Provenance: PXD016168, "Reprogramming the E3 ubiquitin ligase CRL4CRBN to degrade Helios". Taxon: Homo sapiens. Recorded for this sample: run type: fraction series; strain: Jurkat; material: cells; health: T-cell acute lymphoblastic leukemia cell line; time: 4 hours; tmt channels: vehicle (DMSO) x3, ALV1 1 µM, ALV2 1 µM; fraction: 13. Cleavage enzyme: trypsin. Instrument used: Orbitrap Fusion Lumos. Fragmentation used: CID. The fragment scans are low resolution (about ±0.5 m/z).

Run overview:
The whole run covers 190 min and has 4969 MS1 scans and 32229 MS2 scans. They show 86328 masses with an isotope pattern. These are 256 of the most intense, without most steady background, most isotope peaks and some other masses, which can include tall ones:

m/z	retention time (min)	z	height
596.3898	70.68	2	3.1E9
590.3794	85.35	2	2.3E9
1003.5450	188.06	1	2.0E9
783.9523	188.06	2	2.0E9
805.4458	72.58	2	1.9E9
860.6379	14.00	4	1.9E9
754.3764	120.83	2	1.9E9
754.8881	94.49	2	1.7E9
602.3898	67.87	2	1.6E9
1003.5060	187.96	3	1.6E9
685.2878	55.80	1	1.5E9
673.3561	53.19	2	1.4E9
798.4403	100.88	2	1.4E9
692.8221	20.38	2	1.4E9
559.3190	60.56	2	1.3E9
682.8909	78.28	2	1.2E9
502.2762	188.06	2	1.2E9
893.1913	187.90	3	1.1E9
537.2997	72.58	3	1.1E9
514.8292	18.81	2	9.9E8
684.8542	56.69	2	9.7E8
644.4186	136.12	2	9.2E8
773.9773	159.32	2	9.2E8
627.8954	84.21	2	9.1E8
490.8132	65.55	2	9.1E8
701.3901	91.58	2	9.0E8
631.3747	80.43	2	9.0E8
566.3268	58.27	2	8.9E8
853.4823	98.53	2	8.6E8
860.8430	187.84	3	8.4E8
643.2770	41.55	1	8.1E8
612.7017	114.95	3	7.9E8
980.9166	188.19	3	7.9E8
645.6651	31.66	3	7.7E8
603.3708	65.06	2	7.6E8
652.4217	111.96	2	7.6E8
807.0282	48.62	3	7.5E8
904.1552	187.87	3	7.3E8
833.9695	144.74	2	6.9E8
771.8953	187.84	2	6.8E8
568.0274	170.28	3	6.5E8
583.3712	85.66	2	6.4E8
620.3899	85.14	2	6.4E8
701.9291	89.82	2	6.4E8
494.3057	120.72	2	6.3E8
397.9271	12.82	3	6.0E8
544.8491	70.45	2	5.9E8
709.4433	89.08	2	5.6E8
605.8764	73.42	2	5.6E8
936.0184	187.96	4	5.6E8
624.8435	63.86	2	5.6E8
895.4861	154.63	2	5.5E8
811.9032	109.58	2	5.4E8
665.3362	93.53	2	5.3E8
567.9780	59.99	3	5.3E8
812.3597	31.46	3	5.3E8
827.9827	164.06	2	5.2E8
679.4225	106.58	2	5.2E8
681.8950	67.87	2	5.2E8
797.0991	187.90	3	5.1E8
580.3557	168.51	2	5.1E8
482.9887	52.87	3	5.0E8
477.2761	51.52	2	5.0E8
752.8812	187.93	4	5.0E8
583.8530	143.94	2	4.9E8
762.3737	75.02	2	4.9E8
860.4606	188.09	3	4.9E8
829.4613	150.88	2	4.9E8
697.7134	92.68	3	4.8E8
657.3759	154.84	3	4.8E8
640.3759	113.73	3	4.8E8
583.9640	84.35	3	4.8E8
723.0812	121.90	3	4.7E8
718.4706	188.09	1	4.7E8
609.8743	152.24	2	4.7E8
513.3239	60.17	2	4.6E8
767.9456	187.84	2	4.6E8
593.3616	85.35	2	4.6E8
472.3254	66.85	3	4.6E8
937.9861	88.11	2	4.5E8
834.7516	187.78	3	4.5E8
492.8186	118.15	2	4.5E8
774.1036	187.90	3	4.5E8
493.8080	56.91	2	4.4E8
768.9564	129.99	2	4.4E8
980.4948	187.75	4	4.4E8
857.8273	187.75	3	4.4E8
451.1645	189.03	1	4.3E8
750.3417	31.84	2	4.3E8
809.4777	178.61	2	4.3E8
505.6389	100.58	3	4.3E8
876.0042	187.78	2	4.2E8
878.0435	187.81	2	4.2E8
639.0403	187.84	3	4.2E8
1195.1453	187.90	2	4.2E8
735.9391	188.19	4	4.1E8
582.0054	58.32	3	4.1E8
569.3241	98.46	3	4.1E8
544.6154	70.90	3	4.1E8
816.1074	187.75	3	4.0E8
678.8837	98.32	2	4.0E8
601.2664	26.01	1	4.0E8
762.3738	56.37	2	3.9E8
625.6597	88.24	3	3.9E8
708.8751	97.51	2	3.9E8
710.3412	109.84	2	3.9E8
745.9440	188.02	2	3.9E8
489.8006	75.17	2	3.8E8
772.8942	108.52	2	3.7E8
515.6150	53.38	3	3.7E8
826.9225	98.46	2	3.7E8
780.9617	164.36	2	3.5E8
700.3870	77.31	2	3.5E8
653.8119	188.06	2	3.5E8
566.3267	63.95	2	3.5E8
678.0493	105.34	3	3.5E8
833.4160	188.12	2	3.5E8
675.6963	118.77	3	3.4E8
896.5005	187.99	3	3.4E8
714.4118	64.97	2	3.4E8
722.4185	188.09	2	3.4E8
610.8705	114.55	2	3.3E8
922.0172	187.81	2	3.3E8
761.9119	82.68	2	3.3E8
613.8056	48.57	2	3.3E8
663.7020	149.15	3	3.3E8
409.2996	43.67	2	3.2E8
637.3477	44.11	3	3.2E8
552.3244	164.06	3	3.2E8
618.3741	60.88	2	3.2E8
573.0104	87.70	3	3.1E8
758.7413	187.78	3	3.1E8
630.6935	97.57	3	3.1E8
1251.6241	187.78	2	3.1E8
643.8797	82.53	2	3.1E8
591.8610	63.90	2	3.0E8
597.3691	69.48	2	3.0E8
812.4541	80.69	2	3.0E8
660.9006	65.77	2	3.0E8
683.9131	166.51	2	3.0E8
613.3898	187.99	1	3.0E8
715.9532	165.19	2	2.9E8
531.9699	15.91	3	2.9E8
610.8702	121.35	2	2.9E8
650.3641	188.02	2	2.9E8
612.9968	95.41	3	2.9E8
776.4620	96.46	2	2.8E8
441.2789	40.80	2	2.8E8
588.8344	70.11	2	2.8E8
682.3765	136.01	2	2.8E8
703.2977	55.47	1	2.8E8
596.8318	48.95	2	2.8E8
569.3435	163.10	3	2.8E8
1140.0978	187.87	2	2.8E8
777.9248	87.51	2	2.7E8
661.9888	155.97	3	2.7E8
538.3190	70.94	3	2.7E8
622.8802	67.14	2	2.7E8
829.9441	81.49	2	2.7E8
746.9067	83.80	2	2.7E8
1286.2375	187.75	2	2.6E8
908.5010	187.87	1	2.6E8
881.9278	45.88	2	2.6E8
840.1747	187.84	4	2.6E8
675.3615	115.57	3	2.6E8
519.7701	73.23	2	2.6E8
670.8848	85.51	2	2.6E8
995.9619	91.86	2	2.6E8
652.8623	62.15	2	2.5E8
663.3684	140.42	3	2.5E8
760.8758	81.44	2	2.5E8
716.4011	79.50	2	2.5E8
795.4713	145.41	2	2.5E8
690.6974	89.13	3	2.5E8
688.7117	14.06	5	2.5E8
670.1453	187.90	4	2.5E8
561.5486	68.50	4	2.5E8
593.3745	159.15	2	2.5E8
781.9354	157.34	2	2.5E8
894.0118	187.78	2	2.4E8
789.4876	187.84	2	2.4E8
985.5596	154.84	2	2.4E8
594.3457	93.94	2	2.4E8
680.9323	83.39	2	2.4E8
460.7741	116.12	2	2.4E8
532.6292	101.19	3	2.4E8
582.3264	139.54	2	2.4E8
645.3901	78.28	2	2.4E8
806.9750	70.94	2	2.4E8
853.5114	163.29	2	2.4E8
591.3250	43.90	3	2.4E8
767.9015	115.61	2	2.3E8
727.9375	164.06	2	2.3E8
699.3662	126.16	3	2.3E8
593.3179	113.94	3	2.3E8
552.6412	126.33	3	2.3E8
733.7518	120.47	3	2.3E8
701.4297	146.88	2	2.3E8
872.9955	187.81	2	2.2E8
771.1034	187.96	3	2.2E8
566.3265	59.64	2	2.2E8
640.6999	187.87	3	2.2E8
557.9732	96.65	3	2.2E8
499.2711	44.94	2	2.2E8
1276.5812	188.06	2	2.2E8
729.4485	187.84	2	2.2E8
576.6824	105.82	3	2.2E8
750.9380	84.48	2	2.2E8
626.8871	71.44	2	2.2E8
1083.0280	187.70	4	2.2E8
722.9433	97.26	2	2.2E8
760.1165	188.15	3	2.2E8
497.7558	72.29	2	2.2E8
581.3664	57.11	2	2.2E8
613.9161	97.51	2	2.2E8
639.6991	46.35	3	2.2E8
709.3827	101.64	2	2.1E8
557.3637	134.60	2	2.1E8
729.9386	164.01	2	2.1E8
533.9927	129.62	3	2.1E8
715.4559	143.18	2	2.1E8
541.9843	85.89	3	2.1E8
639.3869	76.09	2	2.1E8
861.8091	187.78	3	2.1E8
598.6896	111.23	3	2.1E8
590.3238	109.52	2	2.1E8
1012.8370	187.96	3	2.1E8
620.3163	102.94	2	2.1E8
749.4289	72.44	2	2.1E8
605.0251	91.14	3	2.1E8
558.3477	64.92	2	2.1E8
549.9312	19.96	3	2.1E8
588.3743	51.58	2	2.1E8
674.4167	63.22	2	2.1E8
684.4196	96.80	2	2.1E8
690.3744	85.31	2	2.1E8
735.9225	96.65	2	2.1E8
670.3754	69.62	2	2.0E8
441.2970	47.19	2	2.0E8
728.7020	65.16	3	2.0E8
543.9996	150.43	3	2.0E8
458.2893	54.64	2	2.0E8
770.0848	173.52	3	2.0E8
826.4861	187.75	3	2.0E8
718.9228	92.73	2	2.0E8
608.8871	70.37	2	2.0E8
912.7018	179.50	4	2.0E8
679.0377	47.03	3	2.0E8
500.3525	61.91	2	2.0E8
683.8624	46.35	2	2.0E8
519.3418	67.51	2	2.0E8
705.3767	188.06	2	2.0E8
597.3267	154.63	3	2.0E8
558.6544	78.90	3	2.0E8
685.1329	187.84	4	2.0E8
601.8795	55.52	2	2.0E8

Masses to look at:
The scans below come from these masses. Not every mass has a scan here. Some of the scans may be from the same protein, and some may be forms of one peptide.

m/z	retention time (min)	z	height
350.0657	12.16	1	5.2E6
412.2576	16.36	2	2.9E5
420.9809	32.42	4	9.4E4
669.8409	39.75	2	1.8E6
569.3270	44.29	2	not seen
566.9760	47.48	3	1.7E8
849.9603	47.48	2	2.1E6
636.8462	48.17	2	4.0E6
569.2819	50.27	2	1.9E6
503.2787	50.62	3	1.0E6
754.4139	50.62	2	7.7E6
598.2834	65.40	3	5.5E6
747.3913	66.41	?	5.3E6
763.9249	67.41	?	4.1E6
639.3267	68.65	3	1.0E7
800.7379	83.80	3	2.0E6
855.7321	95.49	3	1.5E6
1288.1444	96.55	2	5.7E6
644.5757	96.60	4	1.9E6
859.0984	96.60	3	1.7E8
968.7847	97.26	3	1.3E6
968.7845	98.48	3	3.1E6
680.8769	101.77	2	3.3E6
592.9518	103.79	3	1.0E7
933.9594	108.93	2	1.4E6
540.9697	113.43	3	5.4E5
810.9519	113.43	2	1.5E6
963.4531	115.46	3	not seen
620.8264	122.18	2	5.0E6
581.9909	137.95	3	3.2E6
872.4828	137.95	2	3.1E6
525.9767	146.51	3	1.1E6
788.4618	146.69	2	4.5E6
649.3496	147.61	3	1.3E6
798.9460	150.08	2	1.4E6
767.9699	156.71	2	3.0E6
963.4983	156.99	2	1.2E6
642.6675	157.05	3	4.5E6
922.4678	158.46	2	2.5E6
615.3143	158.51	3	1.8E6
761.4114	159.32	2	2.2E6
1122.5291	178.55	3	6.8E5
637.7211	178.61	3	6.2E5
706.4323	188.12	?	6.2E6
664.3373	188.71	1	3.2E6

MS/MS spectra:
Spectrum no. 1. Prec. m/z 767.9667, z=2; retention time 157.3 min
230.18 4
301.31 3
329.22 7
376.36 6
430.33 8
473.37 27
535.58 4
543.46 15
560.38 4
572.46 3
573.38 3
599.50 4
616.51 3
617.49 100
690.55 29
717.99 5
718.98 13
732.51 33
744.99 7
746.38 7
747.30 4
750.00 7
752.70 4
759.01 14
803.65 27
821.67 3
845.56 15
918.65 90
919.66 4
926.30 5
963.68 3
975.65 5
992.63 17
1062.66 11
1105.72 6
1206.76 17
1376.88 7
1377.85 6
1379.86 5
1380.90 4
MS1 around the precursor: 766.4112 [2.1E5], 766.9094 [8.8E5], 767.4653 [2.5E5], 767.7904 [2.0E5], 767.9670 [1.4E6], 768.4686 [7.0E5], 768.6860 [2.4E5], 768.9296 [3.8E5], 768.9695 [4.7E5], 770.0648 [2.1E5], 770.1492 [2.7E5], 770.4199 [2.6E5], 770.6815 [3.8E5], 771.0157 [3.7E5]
Shortlist: {"(tmt)-VTLFLN(deam)GSPK(tmt)": 0.99}
Assignments: 301.31 = a1, 329.22 = b1, 376.36 = y1, 430.33 = b2, 473.37 = y2, 543.46 = b3, 560.38 = y3, 599.50 = y4-H2O, 617.49 = y4, 690.55 = b4, 732.51 = y5, 759.01 = precursor-H2O 2+, 803.65 = b5, 845.56 = y6, 918.65 = b6, 919.66 = b6 iso1, 992.63 = y7, 1062.66 = b8, 1105.72 = y8, 1206.76 = y9

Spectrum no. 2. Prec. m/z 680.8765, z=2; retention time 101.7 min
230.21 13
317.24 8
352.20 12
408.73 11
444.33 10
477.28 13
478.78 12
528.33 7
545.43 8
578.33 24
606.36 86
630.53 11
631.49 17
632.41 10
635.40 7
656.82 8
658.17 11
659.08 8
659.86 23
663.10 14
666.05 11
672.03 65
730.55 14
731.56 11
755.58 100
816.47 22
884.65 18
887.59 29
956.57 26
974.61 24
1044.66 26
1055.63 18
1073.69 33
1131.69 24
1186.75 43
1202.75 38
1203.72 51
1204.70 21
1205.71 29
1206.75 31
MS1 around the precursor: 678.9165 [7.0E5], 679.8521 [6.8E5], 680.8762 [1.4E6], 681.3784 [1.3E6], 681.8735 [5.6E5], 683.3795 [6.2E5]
Shortlist: {"(tmt)-SC(cam)EPLASVLR": 0.99}
Assignments: 317.24 = b1, 477.28 = b2, 528.33 = y5-NH3, 545.43 = y5, 578.33 = a3, 606.36 = b3, 672.03 = precursor-H2O 2+, 755.58 = y7, 816.47 = b5, 884.65 = y8, 887.59 = b6, 956.57 = b7-H2O, 974.61 = b7, 1044.66 = y9, 1055.63 = b8-H2O, 1073.69 = b8, 1186.75 = b9

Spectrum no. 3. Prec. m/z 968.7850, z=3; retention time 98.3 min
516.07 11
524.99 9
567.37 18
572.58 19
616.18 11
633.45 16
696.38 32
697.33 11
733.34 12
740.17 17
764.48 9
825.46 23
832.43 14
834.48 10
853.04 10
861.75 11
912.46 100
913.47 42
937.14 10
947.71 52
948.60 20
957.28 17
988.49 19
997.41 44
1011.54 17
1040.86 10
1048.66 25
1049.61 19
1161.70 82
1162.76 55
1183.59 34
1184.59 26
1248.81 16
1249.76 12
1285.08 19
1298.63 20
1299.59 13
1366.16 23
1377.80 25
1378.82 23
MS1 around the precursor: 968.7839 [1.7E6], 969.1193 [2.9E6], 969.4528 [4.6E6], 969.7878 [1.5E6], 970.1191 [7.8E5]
Shortlist: {"(tmt)-FQGASNLTLSETQN(deam)GDVSEETM(ox)GSR": 0.95}
Assignments: 524.99 = b8 2+, 567.37 = y5, 633.45 = b4, 696.38 = y6, 697.33 = y6 iso1, 740.17 = b12 2+, 764.48 = y14 2+, 825.46 = y7, 834.48 = b6, 861.75 = b14 2+, 912.46 = y8, 913.47 = y8 iso1, 947.71 = b16 2+, 997.41 = b17 2+, 1011.54 = y9, 1040.86 = b18 2+, 1048.66 = b8, 1049.61 = b8 iso1, 1161.70 = b9, 1162.76 = b9 iso1, 1183.59 = y11, 1184.59 = y11 iso1, 1248.81 = b10, 1249.76 = b10 iso1, 1298.63 = y12, 1299.59 = y12 iso1, 1377.80 = b11, 1378.82 = b11 iso1

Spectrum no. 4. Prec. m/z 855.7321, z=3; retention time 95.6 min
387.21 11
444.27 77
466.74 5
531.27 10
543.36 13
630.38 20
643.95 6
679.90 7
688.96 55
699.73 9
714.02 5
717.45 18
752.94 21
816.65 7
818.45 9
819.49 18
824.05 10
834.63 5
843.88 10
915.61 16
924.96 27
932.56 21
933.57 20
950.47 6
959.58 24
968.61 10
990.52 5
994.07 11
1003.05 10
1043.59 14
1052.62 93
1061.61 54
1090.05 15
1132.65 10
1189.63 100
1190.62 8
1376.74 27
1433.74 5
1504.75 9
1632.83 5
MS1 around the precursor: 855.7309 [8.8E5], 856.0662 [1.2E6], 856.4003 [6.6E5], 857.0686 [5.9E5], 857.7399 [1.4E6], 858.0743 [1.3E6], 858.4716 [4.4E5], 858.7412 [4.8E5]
Shortlist: {"(tmt)-EES(fo)SELEQPFAQDTSSVGPDR": 0.45, "(tmt)-EESS(fo)ELEQPFAQDTSSVGPDR": 0.45}
The fragments leave the site open.
Assignments (best match): 387.21 = y3, 444.27 = y4, 531.27 = y10 2+, 543.36 = y5, 630.38 = y6, 643.95 = b9 2+, 679.90 = y13-H2O 2+, 688.96 = y13 2+, 717.45 = y7, 752.94 = y14 2+ or b11 2+, 818.45 = y8, 819.49 = b5, 924.96 = b14 2+, 932.56 = b6, 959.58 = b15-H2O 2+, 968.61 = b15 2+, 1003.05 = b16-H2O 2+, 1043.59 = b7-H2O or y10-H2O, 1052.62 = b17-H2O 2+, 1061.61 = y10 or b7, 1090.05 = b18 2+, 1132.65 = y11, 1189.63 = b8, 1190.62 = b8 iso1, 1376.74 = y13, 1433.74 = b10, 1504.75 = y14 or b11, 1632.83 = b12

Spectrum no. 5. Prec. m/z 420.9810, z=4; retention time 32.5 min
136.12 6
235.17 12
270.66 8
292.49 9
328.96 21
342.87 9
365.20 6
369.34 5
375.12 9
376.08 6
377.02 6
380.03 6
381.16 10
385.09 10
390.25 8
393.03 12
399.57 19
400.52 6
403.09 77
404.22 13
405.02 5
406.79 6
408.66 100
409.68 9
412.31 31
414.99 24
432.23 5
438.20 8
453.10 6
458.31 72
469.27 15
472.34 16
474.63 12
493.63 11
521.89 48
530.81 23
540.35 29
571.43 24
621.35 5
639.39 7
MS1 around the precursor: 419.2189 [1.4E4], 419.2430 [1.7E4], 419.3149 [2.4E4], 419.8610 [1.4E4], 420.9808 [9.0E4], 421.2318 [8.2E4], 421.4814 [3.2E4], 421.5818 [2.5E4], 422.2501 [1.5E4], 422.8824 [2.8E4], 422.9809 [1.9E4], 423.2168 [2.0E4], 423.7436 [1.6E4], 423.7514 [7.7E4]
Shortlist: {"(tmt)-LDYGQHVVAGT(-h2o)PGR": 0.90}
Assignments: 136.12 = Imm-Y, 235.17 = y5 2+, 270.66 = y6 2+, 408.66 = y12 3+, 412.31 = y4, 438.20 = y9 2+, 458.31 = b2, 469.27 = y5, 472.34 = b6 2+, 521.89 = b7 2+, 530.81 = y11 2+, 540.35 = y6, 571.43 = b8 2+, 621.35 = b3, 639.39 = y7

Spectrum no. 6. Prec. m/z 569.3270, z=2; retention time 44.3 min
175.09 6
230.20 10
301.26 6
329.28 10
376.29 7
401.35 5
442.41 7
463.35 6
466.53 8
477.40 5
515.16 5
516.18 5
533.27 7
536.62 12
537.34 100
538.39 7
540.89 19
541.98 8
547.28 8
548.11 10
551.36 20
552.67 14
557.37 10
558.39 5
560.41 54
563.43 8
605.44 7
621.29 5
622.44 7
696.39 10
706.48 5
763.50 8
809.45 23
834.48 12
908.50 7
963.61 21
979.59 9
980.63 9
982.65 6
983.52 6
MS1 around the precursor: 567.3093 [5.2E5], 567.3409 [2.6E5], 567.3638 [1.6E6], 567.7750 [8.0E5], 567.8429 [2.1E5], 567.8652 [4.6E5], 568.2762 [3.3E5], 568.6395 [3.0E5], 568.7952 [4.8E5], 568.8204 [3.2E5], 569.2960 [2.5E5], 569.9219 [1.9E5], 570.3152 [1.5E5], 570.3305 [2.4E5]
Shortlist: {"(tmt)-VLYTGAER": 0.99}
Assignments: 175.09 = y1, 301.26 = a1, 329.28 = b1, 442.41 = b2, 516.18 = y5-NH3, 533.27 = y5, 560.41 = precursor-H2O 2+, 605.44 = b3, 696.39 = y6, 706.48 = b4, 763.50 = b5, 809.45 = y7, 834.48 = b6, 963.61 = b7

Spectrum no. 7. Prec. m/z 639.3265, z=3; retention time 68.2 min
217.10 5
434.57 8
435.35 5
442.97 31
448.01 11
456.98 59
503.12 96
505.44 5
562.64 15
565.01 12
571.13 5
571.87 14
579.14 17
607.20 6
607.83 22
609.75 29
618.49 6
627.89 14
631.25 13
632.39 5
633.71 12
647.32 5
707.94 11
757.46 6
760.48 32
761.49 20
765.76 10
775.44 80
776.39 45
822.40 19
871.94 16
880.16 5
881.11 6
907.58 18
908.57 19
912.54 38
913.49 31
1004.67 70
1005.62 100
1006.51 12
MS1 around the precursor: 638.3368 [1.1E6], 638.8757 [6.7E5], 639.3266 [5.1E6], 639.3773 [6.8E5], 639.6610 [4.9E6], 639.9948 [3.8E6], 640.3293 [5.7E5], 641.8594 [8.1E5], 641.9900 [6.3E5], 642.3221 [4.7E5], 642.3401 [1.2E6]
Shortlist: {"(tmt)-SGEGSQHPFGAMNIVR": 0.99}
Assignments: 456.98 = b7 2+, 503.12 = y9 2+, 505.44 = b8 2+, 579.14 = b9 2+, 607.20 = b10 2+, 633.71 = precursor-H2O 3+, 647.32 = b5, 757.46 = b6-H2O, 760.48 = y7, 761.49 = y7 iso1, 765.76 = b13 2+, 775.44 = b6, 776.39 = b6 iso1, 907.58 = y8, 912.54 = b7, 1004.67 = y9

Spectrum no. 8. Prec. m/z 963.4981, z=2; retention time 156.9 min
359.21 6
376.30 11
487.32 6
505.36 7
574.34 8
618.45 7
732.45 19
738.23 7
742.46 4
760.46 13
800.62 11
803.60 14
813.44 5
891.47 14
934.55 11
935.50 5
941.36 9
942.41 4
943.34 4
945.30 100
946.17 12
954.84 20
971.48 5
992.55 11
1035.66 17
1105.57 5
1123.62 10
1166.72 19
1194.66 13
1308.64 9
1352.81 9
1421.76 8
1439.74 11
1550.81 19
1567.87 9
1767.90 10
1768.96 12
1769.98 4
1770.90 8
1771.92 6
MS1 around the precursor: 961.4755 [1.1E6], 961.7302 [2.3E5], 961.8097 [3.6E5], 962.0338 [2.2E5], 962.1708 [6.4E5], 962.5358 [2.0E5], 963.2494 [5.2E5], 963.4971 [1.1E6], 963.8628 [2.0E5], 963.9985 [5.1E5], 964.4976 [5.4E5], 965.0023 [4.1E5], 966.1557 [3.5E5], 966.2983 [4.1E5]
Shortlist: {"(tmt)-EQSWMTMANLEK(tmt)": 0.99}
Assignments: 359.21 = b1, 376.30 = y1, 487.32 = b2, 505.36 = y2, 574.34 = b3, 618.45 = y3, 732.45 = y4 or a4, 742.46 = b4-H2O, 760.46 = b4, 803.60 = y5, 891.47 = b5, 934.55 = y6, 935.50 = y6 iso1, 954.84 = precursor-H2O 2+, 992.55 = b6, 1035.66 = y7, 1105.57 = b7-H2O, 1123.62 = b7, 1166.72 = y8, 1194.66 = b8, 1308.64 = b9, 1352.81 = y9, 1421.76 = b10, 1439.74 = y10, 1550.81 = b11, 1567.87 = y11

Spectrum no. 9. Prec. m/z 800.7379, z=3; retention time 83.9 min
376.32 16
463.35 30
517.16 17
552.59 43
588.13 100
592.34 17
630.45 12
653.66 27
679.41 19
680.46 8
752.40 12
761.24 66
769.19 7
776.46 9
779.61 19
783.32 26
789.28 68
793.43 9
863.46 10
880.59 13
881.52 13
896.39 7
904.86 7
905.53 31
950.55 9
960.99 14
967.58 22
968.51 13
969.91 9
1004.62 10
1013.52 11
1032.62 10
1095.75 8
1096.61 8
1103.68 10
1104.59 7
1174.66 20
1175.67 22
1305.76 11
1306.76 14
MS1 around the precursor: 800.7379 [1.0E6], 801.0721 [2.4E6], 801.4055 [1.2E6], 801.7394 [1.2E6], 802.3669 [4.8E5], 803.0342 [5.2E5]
Shortlist: {"(tmt)-STVLTN(deam)GEAAMQSSNSESK(tmt)": 0.95}
Assignments: 376.32 = y1, 463.35 = y2, 552.59 = b9 2+, 588.13 = b10 2+, 592.34 = y3, 630.45 = b4, 653.66 = b11 2+, 679.41 = y4, 680.46 = y4 iso1, 761.24 = b13 2+, 769.19 = y13-H2O 2+, 776.46 = y5-NH3, 793.43 = y5, 863.46 = y6-NH3, 880.59 = y6, 904.86 = b16 2+, 950.55 = y7-NH3, 967.58 = y7, 968.51 = y7 iso1, 969.91 = b17 2+, 1032.62 = b8, 1103.68 = b9, 1104.59 = b9 iso1, 1174.66 = b10, 1305.76 = b11

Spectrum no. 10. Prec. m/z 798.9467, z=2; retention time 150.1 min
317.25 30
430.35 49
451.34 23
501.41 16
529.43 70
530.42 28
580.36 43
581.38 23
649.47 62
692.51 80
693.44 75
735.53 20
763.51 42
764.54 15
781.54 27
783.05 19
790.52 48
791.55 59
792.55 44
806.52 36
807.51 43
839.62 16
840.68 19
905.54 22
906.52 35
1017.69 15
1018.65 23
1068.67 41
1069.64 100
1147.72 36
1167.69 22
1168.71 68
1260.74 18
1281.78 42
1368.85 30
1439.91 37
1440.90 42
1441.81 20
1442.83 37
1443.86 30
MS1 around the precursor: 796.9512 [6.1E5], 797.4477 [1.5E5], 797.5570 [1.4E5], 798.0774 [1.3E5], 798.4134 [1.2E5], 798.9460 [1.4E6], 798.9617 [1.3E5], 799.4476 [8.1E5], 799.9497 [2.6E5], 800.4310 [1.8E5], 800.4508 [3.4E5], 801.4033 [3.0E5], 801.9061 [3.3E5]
Shortlist: {"(tmt)-SLVYVPEEIYR": 0.99}
Assignments: 317.25 = b1, 430.35 = b2, 451.34 = y3, 501.41 = a3, 529.43 = b3, 530.42 = b3 iso1, 580.36 = y4, 692.51 = b4, 791.55 = b5, 806.52 = y6, 905.54 = y7, 1017.69 = b7, 1068.67 = y8, 1167.69 = y9

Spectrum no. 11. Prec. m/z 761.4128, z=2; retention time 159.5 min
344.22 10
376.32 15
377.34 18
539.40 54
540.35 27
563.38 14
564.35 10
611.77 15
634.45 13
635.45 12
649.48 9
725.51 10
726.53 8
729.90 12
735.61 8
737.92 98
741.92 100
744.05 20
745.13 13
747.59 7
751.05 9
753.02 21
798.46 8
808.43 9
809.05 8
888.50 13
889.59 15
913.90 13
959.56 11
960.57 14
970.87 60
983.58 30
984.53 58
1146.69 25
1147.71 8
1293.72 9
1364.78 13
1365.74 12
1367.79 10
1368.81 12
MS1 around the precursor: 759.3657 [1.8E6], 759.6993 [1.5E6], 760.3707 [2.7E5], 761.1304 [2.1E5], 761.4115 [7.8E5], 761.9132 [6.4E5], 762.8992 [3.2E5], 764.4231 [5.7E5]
Shortlist: {"(tmt)-FWAYADYK(tmt)": 0.99}
Assignments: 376.32 = y1, 377.34 = b1, 539.40 = y2, 563.38 = b2, 634.45 = b3, 725.51 = y4, 888.50 = y5, 959.56 = y6, 983.58 = b6, 1146.69 = b7, 1147.71 = b7 iso1

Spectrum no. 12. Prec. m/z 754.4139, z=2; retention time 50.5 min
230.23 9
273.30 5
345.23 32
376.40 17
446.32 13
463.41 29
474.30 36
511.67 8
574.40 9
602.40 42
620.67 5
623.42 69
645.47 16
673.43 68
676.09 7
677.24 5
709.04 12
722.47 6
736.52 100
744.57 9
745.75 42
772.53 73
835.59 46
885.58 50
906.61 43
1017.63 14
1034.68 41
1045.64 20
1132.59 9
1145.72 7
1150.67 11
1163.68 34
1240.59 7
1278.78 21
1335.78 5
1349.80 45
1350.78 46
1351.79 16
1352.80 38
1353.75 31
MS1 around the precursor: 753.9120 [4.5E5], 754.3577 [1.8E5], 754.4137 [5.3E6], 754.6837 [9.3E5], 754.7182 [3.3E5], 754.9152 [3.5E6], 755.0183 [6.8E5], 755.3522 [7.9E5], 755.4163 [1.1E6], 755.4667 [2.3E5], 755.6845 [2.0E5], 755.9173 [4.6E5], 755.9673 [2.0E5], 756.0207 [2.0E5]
Shortlist: {"(tmt)-DEQAVLC(cam)SK(tmt)": 0.99}
Assignments: 345.23 = b1, 376.40 = y1, 446.32 = a2, 463.41 = y2, 474.30 = b2, 574.40 = a3, 602.40 = b3, 623.42 = y3, 645.47 = a4, 673.43 = b4, 736.52 = y4, 744.57 = a5, 745.75 = precursor-H2O 2+, 772.53 = b5, 835.59 = y5, 885.58 = b6, 906.61 = y6, 1017.63 = y7-NH3 or a7, 1034.68 = y7, 1045.64 = b7, 1132.59 = b8, 1145.72 = y8-H2O, 1163.68 = y8

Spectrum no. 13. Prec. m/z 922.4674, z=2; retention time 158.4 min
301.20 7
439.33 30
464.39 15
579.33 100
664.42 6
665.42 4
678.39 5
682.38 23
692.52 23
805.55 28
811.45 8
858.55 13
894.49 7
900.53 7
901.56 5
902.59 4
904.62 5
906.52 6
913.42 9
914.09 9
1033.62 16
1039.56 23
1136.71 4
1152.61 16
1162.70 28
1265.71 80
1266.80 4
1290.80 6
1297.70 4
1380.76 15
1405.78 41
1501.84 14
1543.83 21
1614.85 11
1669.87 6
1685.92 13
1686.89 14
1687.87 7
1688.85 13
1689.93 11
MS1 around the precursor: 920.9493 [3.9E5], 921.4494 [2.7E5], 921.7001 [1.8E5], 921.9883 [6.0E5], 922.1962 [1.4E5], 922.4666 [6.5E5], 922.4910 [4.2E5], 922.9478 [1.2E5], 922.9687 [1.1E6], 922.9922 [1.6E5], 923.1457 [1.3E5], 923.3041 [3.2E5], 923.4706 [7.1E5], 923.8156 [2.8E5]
Shortlist: {"(tmt)-AYDLLDIEQDTYR": 0.99}
Assignments: 301.20 = b1, 439.33 = y3, 464.39 = b2, 579.33 = b3, 682.38 = y5, 692.52 = b4, 805.55 = b5, 811.45 = y6, 906.52 = y7-H2O, 913.42 = precursor-H2O 2+, 1033.62 = b7, 1039.56 = y8, 1152.61 = y9, 1162.70 = b8, 1265.71 = y10, 1266.80 = y10 iso1, 1290.80 = b9, 1380.76 = y11, 1405.78 = b10, 1543.83 = y12, 1669.87 = b12

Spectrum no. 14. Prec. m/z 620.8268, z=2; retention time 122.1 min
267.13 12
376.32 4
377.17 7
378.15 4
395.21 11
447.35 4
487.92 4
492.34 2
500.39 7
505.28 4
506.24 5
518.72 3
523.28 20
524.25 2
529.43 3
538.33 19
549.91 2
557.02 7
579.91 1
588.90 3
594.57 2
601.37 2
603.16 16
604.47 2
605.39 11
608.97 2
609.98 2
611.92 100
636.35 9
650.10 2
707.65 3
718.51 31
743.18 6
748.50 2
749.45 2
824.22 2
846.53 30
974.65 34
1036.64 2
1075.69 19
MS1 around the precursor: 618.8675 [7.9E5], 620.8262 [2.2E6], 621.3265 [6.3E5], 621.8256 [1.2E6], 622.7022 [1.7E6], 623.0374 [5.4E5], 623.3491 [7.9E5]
Shortlist: {"(tmt)-DFLLQQTM(ox)": 0.99}
Assignments: 267.13 = y2, 377.17 = y3-H2O, 395.21 = y3, 492.34 = b2, 505.28 = y4-H2O, 506.24 = y4-NH3, 523.28 = y4, 524.25 = y4 iso1, 605.39 = b3, 611.92 = precursor-H2O 2+, 636.35 = y5, 718.51 = b4, 749.45 = y6, 846.53 = b5, 974.65 = b6, 1075.69 = b7

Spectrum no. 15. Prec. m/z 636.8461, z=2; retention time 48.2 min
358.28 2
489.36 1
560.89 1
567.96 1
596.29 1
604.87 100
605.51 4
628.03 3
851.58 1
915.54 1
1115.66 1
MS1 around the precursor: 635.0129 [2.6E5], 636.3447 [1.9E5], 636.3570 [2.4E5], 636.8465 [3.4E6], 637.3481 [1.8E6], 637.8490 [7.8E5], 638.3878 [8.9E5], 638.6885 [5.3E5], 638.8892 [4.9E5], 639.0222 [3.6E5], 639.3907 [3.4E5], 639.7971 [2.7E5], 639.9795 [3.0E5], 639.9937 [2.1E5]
Shortlist: {"(tmt)-QMM(ox)GGFK(tmt)": 0.85, "(tmt)-QM(ox)MGGFK(tmt)": 0.05}
The fragments leave the site open.
Assignments (best match): 489.36 = b2, 628.03 = precursor-H2O 2+

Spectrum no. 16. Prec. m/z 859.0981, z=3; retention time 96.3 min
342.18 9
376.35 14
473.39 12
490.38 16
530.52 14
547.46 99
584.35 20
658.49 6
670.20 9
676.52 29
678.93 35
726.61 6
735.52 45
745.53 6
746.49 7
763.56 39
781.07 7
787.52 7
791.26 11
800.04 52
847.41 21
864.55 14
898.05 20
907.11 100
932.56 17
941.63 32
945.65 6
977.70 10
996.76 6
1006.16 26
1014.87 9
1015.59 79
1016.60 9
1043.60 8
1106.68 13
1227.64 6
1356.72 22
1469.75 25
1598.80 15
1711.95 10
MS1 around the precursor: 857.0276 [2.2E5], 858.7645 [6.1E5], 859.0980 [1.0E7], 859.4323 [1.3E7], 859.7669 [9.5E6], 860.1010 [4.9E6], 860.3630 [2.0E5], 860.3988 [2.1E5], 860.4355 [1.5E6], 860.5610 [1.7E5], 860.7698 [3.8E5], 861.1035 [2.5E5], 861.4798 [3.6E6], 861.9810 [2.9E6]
Shortlist: {"(tmt)-AIEDEGGNPDEIEITSEGNK(tmt)": 0.99}
Assignments: 376.35 = y1, 473.39 = y2-NH3, 490.38 = y2, 547.46 = y3, 676.52 = y4, 678.93 = b11 2+, 726.61 = b12-H2O 2+, 735.52 = b12 2+, 745.53 = y5-H2O, 746.49 = y5-NH3, 763.56 = y5, 781.07 = y12 2+, 787.52 = b5, 800.04 = b13 2+, 847.41 = b14-H2O 2+ or y6-NH3, 864.55 = y6, 898.05 = b15-H2O 2+, 907.11 = b15 2+, 941.63 = b16-H2O 2+, 977.70 = y7, 1006.16 = b17-H2O 2+, 1014.87 = b17 2+, 1015.59 = b8, 1016.60 = b8 iso1, 1043.60 = b18 2+, 1106.68 = y8, 1227.64 = b10, 1356.72 = b11, 1469.75 = b12, 1598.80 = b13, 1711.95 = b14

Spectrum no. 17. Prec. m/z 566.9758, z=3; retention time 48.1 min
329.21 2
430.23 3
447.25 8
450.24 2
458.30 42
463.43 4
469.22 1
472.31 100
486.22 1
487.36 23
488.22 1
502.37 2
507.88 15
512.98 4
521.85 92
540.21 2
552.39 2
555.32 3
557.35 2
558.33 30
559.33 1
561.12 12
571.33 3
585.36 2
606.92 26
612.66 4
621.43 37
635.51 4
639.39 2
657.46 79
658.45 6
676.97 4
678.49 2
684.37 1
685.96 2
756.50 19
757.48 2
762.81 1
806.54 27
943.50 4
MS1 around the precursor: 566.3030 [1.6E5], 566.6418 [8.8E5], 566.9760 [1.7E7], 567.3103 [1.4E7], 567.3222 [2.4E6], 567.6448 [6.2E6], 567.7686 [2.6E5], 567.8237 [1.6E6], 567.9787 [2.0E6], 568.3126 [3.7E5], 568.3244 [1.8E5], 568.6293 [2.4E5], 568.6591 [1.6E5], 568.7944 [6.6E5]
Against scan 5, this peptide measures about 18.01 Da heavier. Recurring here: scan 5's b2, b6 2+, b7 2+ and b8 2+. Shifted by that mass: that scan's y4 to 430.23, y5 to 487.36, y6 to 558.33, y7 to 657.46.
Shortlist: {"(tmt)-LDYGQHVVAGTPGR": 0.99}
Assignments: 430.23 = y4, 447.25 = y9 2+ or y13-H2O 3+, 458.30 = b2, 472.31 = b6 2+, 487.36 = y5, 488.22 = y5 iso1, 512.98 = b7-H2O 2+, 521.85 = b7 2+, 558.33 = y6, 559.33 = y6 iso1, 561.12 = precursor-H2O 3+, 571.33 = b8 2+, 606.92 = b9 2+, 621.43 = b3 or y12 2+, 635.51 = b10 2+, 639.39 = y7-H2O, 657.46 = y7, 658.45 = y7 iso1, 676.97 = b11-H2O 2+, 678.49 = b4, 685.96 = b11 2+, 756.50 = y8, 757.48 = y8 iso1, 806.54 = b5, 943.50 = b6

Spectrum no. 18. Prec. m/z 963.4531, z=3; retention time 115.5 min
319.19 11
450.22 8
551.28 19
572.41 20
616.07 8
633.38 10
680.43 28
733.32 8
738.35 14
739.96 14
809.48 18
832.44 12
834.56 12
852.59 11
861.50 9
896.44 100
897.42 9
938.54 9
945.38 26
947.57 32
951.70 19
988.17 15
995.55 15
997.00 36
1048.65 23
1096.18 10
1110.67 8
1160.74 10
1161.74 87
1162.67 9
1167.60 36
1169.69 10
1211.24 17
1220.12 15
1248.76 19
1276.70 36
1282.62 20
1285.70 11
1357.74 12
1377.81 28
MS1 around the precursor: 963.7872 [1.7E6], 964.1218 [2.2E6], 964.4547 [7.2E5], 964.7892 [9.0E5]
Against scan 3, this peptide measures about 16.00 Da lighter. The peaks in common include scan 3's b6, b8, b9, b10, b11, b12 2+, b14 2+ and b17 2+. Moved by the same mass: that scan's y5 to 551.28, y6 to 680.43, y7 to 809.48, y8 to 896.44, y9 to 995.55.
Shortlist: {"(tmt)-FQGASNLTLSETQN(deam)GDVSEETMGSR": 0.98}
Assignments: 319.19 = y3, 450.22 = y4, 551.28 = y5, 680.43 = y6, 739.96 = b12 2+, 809.48 = y7, 834.56 = b6, 852.59 = b14-H2O 2+, 861.50 = b14 2+, 896.44 = y8, 897.42 = y8 iso1, 938.54 = b16-H2O 2+, 947.57 = b7 or b16 2+, 988.17 = b17-H2O 2+, 995.55 = y9, 997.00 = b17 2+, 1048.65 = b8, 1096.18 = b19-H2O 2+, 1110.67 = y10, 1160.74 = b20-H2O 2+, 1161.74 = b9, 1162.67 = b9 iso1, 1167.60 = y11, 1169.69 = b20 2+, 1211.24 = b21-H2O 2+, 1220.12 = b21 2+, 1248.76 = b10, 1276.70 = b22-H2O 2+, 1282.62 = y12, 1285.70 = b22 2+, 1357.74 = b24 2+, 1377.81 = b11

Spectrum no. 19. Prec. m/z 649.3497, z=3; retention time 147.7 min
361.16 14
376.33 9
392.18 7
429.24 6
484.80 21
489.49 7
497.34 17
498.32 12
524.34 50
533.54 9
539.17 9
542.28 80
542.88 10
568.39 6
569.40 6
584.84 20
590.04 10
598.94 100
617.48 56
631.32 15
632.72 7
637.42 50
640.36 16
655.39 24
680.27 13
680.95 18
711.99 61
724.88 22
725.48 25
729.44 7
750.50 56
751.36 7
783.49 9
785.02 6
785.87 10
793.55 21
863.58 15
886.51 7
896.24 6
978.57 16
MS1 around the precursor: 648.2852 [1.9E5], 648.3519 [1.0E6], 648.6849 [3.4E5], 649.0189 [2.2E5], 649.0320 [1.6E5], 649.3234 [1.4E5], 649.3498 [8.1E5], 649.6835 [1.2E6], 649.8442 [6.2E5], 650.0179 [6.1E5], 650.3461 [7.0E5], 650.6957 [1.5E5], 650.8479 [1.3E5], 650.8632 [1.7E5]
Shortlist: {"(tmt)-HSSLEGQDIILYWR": 0.99}
Assignments: 361.16 = y2, 392.18 = b5 2+, 484.80 = b7 2+, 524.34 = y3, 533.54 = b8-H2O 2+, 542.28 = b8 2+, 590.04 = b9-H2O 2+, 598.94 = b9 2+, 637.42 = y4, 655.39 = b10 2+, 711.99 = b11 2+, 750.50 = y5, 751.36 = y5 iso1, 783.49 = b5, 793.55 = b12 2+, 863.58 = y6, 886.51 = b13 2+, 978.57 = y7

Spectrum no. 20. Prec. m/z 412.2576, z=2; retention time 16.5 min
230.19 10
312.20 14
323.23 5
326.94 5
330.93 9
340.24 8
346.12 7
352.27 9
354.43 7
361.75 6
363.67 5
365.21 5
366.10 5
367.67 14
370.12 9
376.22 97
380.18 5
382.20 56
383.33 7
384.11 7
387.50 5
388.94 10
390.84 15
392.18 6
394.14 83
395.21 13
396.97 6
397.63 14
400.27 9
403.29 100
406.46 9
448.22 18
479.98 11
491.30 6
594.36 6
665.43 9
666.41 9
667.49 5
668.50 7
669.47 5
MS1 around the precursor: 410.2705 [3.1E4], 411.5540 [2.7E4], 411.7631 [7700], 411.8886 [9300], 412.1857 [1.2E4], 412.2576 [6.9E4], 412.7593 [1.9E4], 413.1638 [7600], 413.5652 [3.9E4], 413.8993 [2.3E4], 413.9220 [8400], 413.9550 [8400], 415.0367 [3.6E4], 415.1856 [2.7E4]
Shortlist: unassigned

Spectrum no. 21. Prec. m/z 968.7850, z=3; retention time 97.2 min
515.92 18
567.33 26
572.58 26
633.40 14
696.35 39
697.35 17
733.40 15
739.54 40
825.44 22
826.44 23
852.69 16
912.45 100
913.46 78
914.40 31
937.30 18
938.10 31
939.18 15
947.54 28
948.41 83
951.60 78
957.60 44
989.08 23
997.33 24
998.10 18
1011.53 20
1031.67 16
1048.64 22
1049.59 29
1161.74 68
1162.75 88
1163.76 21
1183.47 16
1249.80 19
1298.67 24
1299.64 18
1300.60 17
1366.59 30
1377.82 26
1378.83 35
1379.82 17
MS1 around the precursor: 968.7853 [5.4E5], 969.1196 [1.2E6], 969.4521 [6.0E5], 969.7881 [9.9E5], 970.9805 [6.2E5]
Same precursor as scan 3. The peaks in common include scan 3's b17 2+, y5, y6, y7, y8, y9, y11 and y12.
Shortlist: {"(tmt)-FQGASNLTLSETQN(deam)GDVSEETM(ox)GSR": 0.65, "(tmt)-FQGASN(deam)LTLSETQNGDVSEETM(ox)GSR": 0.30}
The fragments leave the site open.
Assignments (best match): 567.33 = y5, 633.40 = b4, 696.35 = y6, 697.35 = y6 iso1, 825.44 = y7, 852.69 = b14-H2O 2+, 912.45 = y8, 947.54 = b7 or b16 2+, 997.33 = b17 2+, 1011.53 = y9, 1031.67 = b18-H2O 2+ or b8-NH3, 1048.64 = b8, 1161.74 = b9, 1183.47 = y11, 1298.67 = y12, 1299.64 = y12 iso1, 1377.82 = b11

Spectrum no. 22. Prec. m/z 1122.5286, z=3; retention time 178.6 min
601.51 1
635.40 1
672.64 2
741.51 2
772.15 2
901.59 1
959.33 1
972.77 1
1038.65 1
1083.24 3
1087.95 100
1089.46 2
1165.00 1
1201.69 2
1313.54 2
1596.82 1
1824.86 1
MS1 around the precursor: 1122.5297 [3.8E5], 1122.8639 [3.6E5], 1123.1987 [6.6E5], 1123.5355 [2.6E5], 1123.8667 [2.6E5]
Shortlist: {"(tmt)-ALVLDC(cam)HYPEDEVGQEDEAESDIFSIR": 0.90}
Assignments: 635.40 = y5, 741.51 = b5, 901.59 = b6, 1038.65 = b7, 1083.24 = y19 2+, 1201.69 = b8

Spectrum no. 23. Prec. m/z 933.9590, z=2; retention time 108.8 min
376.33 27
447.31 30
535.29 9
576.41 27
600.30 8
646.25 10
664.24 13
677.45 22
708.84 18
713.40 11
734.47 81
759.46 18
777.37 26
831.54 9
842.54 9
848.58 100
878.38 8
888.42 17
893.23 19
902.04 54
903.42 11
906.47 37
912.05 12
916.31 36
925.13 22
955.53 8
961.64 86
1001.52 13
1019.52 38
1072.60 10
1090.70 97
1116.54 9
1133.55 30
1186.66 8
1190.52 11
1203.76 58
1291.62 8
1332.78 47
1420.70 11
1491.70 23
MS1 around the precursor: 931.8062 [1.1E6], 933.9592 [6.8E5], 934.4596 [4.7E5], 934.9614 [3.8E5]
Shortlist: {"M(ox)SGGWELELNGTEAK(tmt)": 0.95}
Assignments: 376.33 = y1, 447.31 = y2, 535.29 = b5, 576.41 = y3, 646.25 = b6-H2O, 664.24 = b6, 677.45 = y4, 734.47 = y5, 759.46 = b7-H2O, 777.37 = b7, 831.54 = y6-NH3, 848.58 = y6, 878.38 = a8, 888.42 = b8-H2O, 906.47 = b8, 925.13 = precursor-H2O 2+, 961.64 = y7, 1001.52 = b9-H2O, 1019.52 = b9, 1072.60 = y8-H2O, 1090.70 = y8, 1116.54 = b10-NH3, 1133.55 = b10, 1186.66 = y9-NH3, 1190.52 = b11, 1203.76 = y9, 1291.62 = b12, 1332.78 = y10, 1420.70 = b13, 1491.70 = b14

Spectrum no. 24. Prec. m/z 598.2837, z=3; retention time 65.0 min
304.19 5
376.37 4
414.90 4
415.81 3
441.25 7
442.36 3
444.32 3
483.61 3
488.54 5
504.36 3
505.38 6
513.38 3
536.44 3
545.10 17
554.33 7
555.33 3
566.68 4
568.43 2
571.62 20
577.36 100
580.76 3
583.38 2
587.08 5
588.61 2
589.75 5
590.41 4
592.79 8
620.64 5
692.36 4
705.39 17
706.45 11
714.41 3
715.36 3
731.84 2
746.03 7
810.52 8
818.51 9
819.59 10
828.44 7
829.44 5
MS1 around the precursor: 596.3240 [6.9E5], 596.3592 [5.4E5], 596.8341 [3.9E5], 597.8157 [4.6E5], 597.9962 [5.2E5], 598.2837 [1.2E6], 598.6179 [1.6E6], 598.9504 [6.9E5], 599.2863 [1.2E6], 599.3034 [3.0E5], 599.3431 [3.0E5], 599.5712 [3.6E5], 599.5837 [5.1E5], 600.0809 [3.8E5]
Shortlist: {"(tmt)-LC(cam)SDLM(ox)NC(cam)LHER": 0.99}
Assignments: 304.19 = y2, 414.90 = y6 2+, 441.25 = y3, 442.36 = y3 iso1, 545.10 = y8 2+, 554.33 = y4, 555.33 = y4 iso1, 590.41 = b3, 705.39 = b4, 714.41 = y5, 818.51 = b5, 828.44 = y6

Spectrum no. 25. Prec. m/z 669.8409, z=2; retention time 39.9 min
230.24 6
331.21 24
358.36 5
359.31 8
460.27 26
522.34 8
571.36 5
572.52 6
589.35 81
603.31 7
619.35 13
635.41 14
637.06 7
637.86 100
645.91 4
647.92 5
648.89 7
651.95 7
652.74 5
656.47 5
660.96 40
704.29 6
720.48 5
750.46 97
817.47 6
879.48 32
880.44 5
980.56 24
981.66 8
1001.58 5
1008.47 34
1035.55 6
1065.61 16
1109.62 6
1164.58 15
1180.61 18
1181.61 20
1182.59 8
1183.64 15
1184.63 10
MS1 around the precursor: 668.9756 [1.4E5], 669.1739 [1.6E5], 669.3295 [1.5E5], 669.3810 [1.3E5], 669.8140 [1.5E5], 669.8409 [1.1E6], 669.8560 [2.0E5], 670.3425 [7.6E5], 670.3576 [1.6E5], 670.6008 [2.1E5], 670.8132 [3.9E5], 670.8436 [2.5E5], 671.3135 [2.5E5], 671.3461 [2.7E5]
Shortlist: {"(tmt)-EYIDEEGVR": 0.99}
Assignments: 331.21 = y3, 359.31 = b1, 460.27 = y4, 522.34 = b2, 571.36 = y5-H2O, 589.35 = y5, 635.41 = b3, 660.96 = precursor-H2O 2+, 704.29 = y6, 750.46 = b4, 817.47 = y7, 879.48 = b5, 880.44 = b5 iso1, 980.56 = y8, 981.66 = y8 iso1, 1008.47 = b6, 1065.61 = b7, 1164.58 = b8

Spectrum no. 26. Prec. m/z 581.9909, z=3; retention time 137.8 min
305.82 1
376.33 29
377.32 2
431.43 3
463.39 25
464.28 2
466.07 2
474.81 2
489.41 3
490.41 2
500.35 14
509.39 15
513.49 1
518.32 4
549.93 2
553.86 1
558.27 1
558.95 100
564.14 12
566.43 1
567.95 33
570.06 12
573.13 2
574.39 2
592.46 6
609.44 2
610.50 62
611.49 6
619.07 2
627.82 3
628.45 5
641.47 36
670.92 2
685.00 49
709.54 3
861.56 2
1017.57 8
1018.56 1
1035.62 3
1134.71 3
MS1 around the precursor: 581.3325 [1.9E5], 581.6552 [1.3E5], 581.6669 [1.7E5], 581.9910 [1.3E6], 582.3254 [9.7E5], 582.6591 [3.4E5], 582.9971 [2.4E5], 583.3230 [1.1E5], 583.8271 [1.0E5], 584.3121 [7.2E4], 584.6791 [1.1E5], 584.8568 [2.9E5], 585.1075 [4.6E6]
Shortlist: {"(tmt)-IPYEESSVFSK(tmt)": 0.99}
Assignments: 376.33 = y1, 377.32 = y1 iso1, 431.43 = b5 2+, 463.39 = y2, 464.28 = y2 iso1, 474.81 = b6 2+, 509.39 = b7-H2O 2+, 518.32 = b7 2+, 558.95 = b8-H2O 2+, 567.95 = b8 2+, 592.46 = y3-H2O, 610.50 = y3, 611.49 = y3 iso1, 641.47 = b9 2+, 685.00 = b10 2+, 709.54 = y4, 861.56 = b5, 1017.57 = b7-H2O, 1018.56 = b7-H2O iso1, 1035.62 = b7, 1134.71 = b8

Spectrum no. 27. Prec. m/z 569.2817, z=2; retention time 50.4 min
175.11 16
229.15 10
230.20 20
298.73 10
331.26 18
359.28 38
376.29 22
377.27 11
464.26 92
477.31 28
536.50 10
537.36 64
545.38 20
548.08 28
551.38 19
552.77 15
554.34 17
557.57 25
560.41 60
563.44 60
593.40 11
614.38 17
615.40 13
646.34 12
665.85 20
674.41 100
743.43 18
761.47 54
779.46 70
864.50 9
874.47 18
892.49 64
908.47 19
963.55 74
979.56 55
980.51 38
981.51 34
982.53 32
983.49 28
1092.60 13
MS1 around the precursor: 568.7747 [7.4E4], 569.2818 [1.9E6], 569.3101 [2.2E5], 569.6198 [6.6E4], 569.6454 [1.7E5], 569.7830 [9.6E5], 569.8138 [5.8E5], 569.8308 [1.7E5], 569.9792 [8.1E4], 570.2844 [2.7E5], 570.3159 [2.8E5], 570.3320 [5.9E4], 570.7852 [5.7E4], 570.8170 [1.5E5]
Shortlist: {"(tmt)-EWESMAR": 0.99}
Assignments: 175.11 = y1, 229.15 = y2-NH3, 331.26 = a1, 359.28 = b1, 377.27 = y3, 464.26 = y4, 545.38 = b2, 560.41 = precursor-H2O 2+, 593.40 = y5, 646.34 = a3, 674.41 = b3, 743.43 = b4-H2O, 761.47 = b4, 779.46 = y6, 864.50 = a5, 874.47 = b5-H2O, 892.49 = b5, 963.55 = b6

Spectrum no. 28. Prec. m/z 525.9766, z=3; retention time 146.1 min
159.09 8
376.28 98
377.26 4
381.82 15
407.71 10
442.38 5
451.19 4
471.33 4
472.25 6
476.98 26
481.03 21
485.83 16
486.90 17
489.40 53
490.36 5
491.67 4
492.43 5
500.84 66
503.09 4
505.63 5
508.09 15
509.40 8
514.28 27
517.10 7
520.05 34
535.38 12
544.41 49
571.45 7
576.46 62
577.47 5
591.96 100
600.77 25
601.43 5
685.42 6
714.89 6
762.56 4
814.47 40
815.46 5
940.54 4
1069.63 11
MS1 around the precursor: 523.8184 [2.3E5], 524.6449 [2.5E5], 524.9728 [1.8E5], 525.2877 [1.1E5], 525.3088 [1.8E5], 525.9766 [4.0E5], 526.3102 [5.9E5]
Shortlist: {"(tmt)-ELVNEWSLK(tmt)": 0.99}
Assignments: 159.09 = Imm-W, 376.28 = y1, 377.26 = y1 iso1, 381.82 = y4 2+, 407.71 = b5 2+, 471.33 = y2-H2O, 472.25 = b2, 489.40 = y2, 490.36 = y2 iso1, 500.84 = b6 2+, 520.05 = precursor-H2O 3+, 535.38 = b7-H2O 2+, 544.41 = b7 2+, 571.45 = b3, 576.46 = y3, 577.47 = y3 iso1, 591.96 = b8-H2O 2+, 685.42 = b4, 762.56 = y4, 814.47 = b5, 815.46 = b5 iso1, 1069.63 = b7-H2O

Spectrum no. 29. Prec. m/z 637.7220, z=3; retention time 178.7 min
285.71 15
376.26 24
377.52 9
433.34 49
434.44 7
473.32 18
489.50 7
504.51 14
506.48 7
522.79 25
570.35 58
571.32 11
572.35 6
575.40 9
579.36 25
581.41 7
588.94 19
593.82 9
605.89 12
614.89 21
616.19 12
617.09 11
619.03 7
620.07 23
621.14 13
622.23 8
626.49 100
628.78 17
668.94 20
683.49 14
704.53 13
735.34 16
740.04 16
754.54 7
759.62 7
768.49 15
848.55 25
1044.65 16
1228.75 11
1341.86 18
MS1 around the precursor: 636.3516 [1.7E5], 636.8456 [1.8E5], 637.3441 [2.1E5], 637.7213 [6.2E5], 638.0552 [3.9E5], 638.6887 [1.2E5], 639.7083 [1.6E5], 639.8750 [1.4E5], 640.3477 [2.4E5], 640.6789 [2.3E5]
Shortlist: {"(tmt)-NYIDLPVLAIHGK(tmt)": 0.99}
Assignments: 285.71 = y3 2+, 376.26 = y1, 433.34 = y2, 473.32 = b6 2+, 522.79 = b7 2+, 570.35 = y3, 571.32 = y3 iso1, 579.36 = b8 2+, 588.94 = y9 2+, 605.89 = b9-H2O 2+, 614.89 = b9 2+, 683.49 = y4, 735.34 = b4, 740.04 = b11 2+, 754.54 = y5, 759.62 = b12-H2O 2+, 768.49 = b12 2+, 848.55 = b5, 1044.65 = b7, 1228.75 = b9, 1341.86 = b10

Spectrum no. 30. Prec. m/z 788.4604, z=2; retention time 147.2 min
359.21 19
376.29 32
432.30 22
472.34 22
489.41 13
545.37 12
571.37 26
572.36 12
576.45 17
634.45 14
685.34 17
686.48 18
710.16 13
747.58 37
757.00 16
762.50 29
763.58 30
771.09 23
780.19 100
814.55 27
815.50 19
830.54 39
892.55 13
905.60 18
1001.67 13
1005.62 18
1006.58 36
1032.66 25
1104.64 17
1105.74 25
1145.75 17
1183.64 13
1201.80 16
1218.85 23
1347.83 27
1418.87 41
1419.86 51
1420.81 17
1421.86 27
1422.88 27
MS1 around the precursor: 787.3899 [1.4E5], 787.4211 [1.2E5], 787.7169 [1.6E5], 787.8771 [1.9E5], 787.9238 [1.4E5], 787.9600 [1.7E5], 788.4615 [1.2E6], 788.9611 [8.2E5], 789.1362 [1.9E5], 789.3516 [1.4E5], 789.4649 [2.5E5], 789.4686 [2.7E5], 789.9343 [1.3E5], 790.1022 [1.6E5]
The same neutral mass as scan 28, at another charge. Recurring here: scan 28's b2, b3, b4, b5, y1, y2, y3 and y4.
Shortlist: {"(tmt)-ELVNEWSLK(tmt)": 0.99}
Assignments: 359.21 = b1, 376.29 = y1, 472.34 = b2, 489.41 = y2, 571.37 = b3, 572.36 = b3 iso1, 576.45 = y3, 685.34 = b4, 762.50 = y4, 814.55 = b5, 1005.62 = y6, 1104.64 = y7, 1183.64 = b8-NH3

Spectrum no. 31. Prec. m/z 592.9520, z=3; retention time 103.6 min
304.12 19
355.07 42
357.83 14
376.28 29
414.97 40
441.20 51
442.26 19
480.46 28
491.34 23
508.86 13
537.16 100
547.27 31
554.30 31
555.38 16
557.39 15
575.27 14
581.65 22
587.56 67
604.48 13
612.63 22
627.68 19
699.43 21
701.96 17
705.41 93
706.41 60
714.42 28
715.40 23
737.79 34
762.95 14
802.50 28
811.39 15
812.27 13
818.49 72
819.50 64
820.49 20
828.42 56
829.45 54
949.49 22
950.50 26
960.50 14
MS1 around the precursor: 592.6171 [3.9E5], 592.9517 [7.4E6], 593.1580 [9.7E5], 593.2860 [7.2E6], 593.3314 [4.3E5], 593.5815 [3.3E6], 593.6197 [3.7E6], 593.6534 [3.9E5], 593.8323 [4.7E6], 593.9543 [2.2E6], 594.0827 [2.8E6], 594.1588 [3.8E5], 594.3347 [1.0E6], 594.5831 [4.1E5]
Relative to scan 24, the neutral mass is about 16.00 Da lighter. Shared peaks include scan 24's b4, b5, y2, y3, y4, y5, y6 and y6 2+. Shifted by that mass, divided by the ion's charge: scan 24's y8 2+ to 537.16.
Shortlist: {"(tmt)-LC(cam)SDLMNC(cam)LHER": 0.99}
Assignments: 304.12 = y2, 357.83 = y5 2+, 414.97 = y6 2+, 441.20 = y3, 442.26 = y3 iso1, 480.46 = y7 2+, 537.16 = y8 2+, 554.30 = y4, 612.63 = b8 2+, 705.41 = b4, 714.42 = y5, 737.79 = b10 2+, 811.39 = y6-NH3, 818.49 = b5, 828.42 = y6, 949.49 = b6

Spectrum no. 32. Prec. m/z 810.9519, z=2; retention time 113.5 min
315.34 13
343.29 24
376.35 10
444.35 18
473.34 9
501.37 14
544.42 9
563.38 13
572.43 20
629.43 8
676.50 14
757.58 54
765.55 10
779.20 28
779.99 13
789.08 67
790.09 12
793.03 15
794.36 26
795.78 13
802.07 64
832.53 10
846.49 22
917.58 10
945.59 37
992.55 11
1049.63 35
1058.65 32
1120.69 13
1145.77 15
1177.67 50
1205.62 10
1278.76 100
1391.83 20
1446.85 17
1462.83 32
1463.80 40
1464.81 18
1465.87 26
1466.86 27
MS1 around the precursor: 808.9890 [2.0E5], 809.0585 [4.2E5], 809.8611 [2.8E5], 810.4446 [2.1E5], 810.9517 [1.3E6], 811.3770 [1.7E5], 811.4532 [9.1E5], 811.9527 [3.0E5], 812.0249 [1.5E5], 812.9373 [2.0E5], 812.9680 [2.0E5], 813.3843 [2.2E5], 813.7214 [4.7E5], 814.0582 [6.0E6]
Shortlist: {"(tmt)-LTGAGC(cam)GVLSSTLR": 0.99}
Assignments: 315.34 = a1, 343.29 = b1, 444.35 = b2, 473.34 = a3, 501.37 = b3, 544.42 = a4, 563.38 = y5, 572.43 = b4, 629.43 = b5, 676.50 = y6, 802.07 = precursor-H2O 2+, 832.53 = y8, 846.49 = b7, 917.58 = a8, 945.59 = b8, 992.55 = y9, 1049.63 = y10, 1058.65 = b9, 1120.69 = y11, 1145.77 = b10, 1177.67 = y12, 1278.76 = y13, 1446.85 = b13

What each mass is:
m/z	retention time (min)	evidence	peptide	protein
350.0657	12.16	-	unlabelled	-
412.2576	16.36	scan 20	unlabelled	-
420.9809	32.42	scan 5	(tmt)-LDYGQHVVAGT(-h2o)PGR	EIF4A3
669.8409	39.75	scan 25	(tmt)-EYIDEEGVR	SAP130
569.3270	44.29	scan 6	(tmt)-VLYTGAER	DGCR8
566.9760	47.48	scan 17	(tmt)-LDYGQHVVAGTPGR	EIF4A3
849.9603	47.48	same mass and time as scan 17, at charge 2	(tmt)-LDYGQHVVAGTPGR	EIF4A3
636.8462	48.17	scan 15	(tmt)-QMM(ox)GGFK(tmt) (site uncertain)	PACSIN2
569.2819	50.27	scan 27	(tmt)-EWESMAR	REXO4
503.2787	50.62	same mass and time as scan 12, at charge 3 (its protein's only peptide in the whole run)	(tmt)-DEQAVLC(cam)SK(tmt)	DSCC1 (rests on one peptide)
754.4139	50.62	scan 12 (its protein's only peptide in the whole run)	(tmt)-DEQAVLC(cam)SK(tmt)	DSCC1 (rests on one peptide)
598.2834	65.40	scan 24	(tmt)-LC(cam)SDLM(ox)NC(cam)LHER	PACSIN2
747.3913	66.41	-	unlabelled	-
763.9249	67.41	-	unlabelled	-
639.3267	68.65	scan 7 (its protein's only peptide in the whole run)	(tmt)-SGEGSQHPFGAMNIVR	HIKESHI (rests on one peptide)
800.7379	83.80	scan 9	(tmt)-STVLTN(deam)GEAAMQSSNSESK(tmt)	DDX18
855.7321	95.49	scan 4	(tmt)-EES(fo)SELEQPFAQDTSSVGPDR (site uncertain)	SAFB (or a close relative)
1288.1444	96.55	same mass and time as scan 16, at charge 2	(tmt)-AIEDEGGNPDEIEITSEGNK(tmt)	SAFB
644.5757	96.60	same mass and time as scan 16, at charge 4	(tmt)-AIEDEGGNPDEIEITSEGNK(tmt)	SAFB
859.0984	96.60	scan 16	(tmt)-AIEDEGGNPDEIEITSEGNK(tmt)	SAFB
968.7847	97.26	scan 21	(tmt)-FQGASNLTLSETQN(deam)GDVSEETM(ox)GSR (site uncertain)	DDX18
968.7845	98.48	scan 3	(tmt)-FQGASNLTLSETQN(deam)GDVSEETM(ox)GSR	DDX18
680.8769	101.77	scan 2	(tmt)-SC(cam)EPLASVLR	RNH1
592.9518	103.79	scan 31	(tmt)-LC(cam)SDLMNC(cam)LHER	PACSIN2
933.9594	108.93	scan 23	M(ox)SGGWELELNGTEAK(tmt)	C1QBP
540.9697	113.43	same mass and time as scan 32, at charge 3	(tmt)-LTGAGC(cam)GVLSSTLR	RNH1
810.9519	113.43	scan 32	(tmt)-LTGAGC(cam)GVLSSTLR	RNH1
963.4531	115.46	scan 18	(tmt)-FQGASNLTLSETQN(deam)GDVSEETMGSR	DDX18
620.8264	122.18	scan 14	(tmt)-DFLLQQTM(ox)	GLO1
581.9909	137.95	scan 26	(tmt)-IPYEESSVFSK(tmt)	HSPBAP1
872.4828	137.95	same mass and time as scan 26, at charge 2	(tmt)-IPYEESSVFSK(tmt)	HSPBAP1
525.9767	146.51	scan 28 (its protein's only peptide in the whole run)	(tmt)-ELVNEWSLK(tmt)	CHMP3 (rests on one peptide)
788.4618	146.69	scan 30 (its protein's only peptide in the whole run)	(tmt)-ELVNEWSLK(tmt)	CHMP3 (rests on one peptide)
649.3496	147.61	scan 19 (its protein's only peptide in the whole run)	(tmt)-HSSLEGQDIILYWR	CD1B (rests on one peptide)
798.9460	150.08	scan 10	(tmt)-SLVYVPEEIYR	LRRC1
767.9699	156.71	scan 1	(tmt)-VTLFLN(deam)GSPK(tmt)	KCTD9
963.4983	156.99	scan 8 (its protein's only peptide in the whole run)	(tmt)-EQSWMTMANLEK(tmt)	DNAJC21 (rests on one peptide)
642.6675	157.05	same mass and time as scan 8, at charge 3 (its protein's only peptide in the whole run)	(tmt)-EQSWMTMANLEK(tmt)	DNAJC21 (rests on one peptide)
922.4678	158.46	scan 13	(tmt)-AYDLLDIEQDTYR	STXBP2
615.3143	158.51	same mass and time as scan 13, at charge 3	(tmt)-AYDLLDIEQDTYR	STXBP2
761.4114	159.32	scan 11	(tmt)-FWAYADYK(tmt)	HSPBAP1
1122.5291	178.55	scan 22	(tmt)-ALVLDC(cam)HYPEDEVGQEDEAESDIFSIR	C1QBP
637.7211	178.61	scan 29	(tmt)-NYIDLPVLAIHGK(tmt)	DDX18
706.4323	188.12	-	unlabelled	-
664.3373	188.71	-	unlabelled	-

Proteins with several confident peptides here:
- Scans 2 and 32: 2 peptides of Ribonuclease inhibitor (RNH1, P13489). These scans cover residues 97-110 and 158-167 of its 461 residues.
- Scans 3, 9, 18, 21 and 29: 3 peptides of ATP-dependent RNA helicase DDX18 (DDX18, Q9NVP1). These scans cover residues 27-51, 90-108 and 446-458 of its 670 residues.
- Scans 4 and 16: 2 peptides of Scaffold attachment factor B1 (SAFB, Q15424). These scans cover residues 64-83 and 232-252 of its 915 residues. 1 of the peptides could also come from a close relative.
- Scans 11 and 26: 2 peptides of HSPB1-associated protein 1 (HSPBAP1, Q96EW2). These scans cover residues 123-130 and 209-219 of its 488 residues.
- Scans 15, 24 and 31: 2 peptides of Protein kinase C and casein kinase substrate in neurons protein 2 (PACSIN2, Q9UNF0). These scans cover residues 37-48 and 123-129 of its 486 residues.
- Scans 22 and 23: 2 peptides of Complement component 1 Q subcomponent-binding protein, mitochondrial (C1QBP, Q07021). These scans cover residues 105-119 and 181-207 of its 282 residues.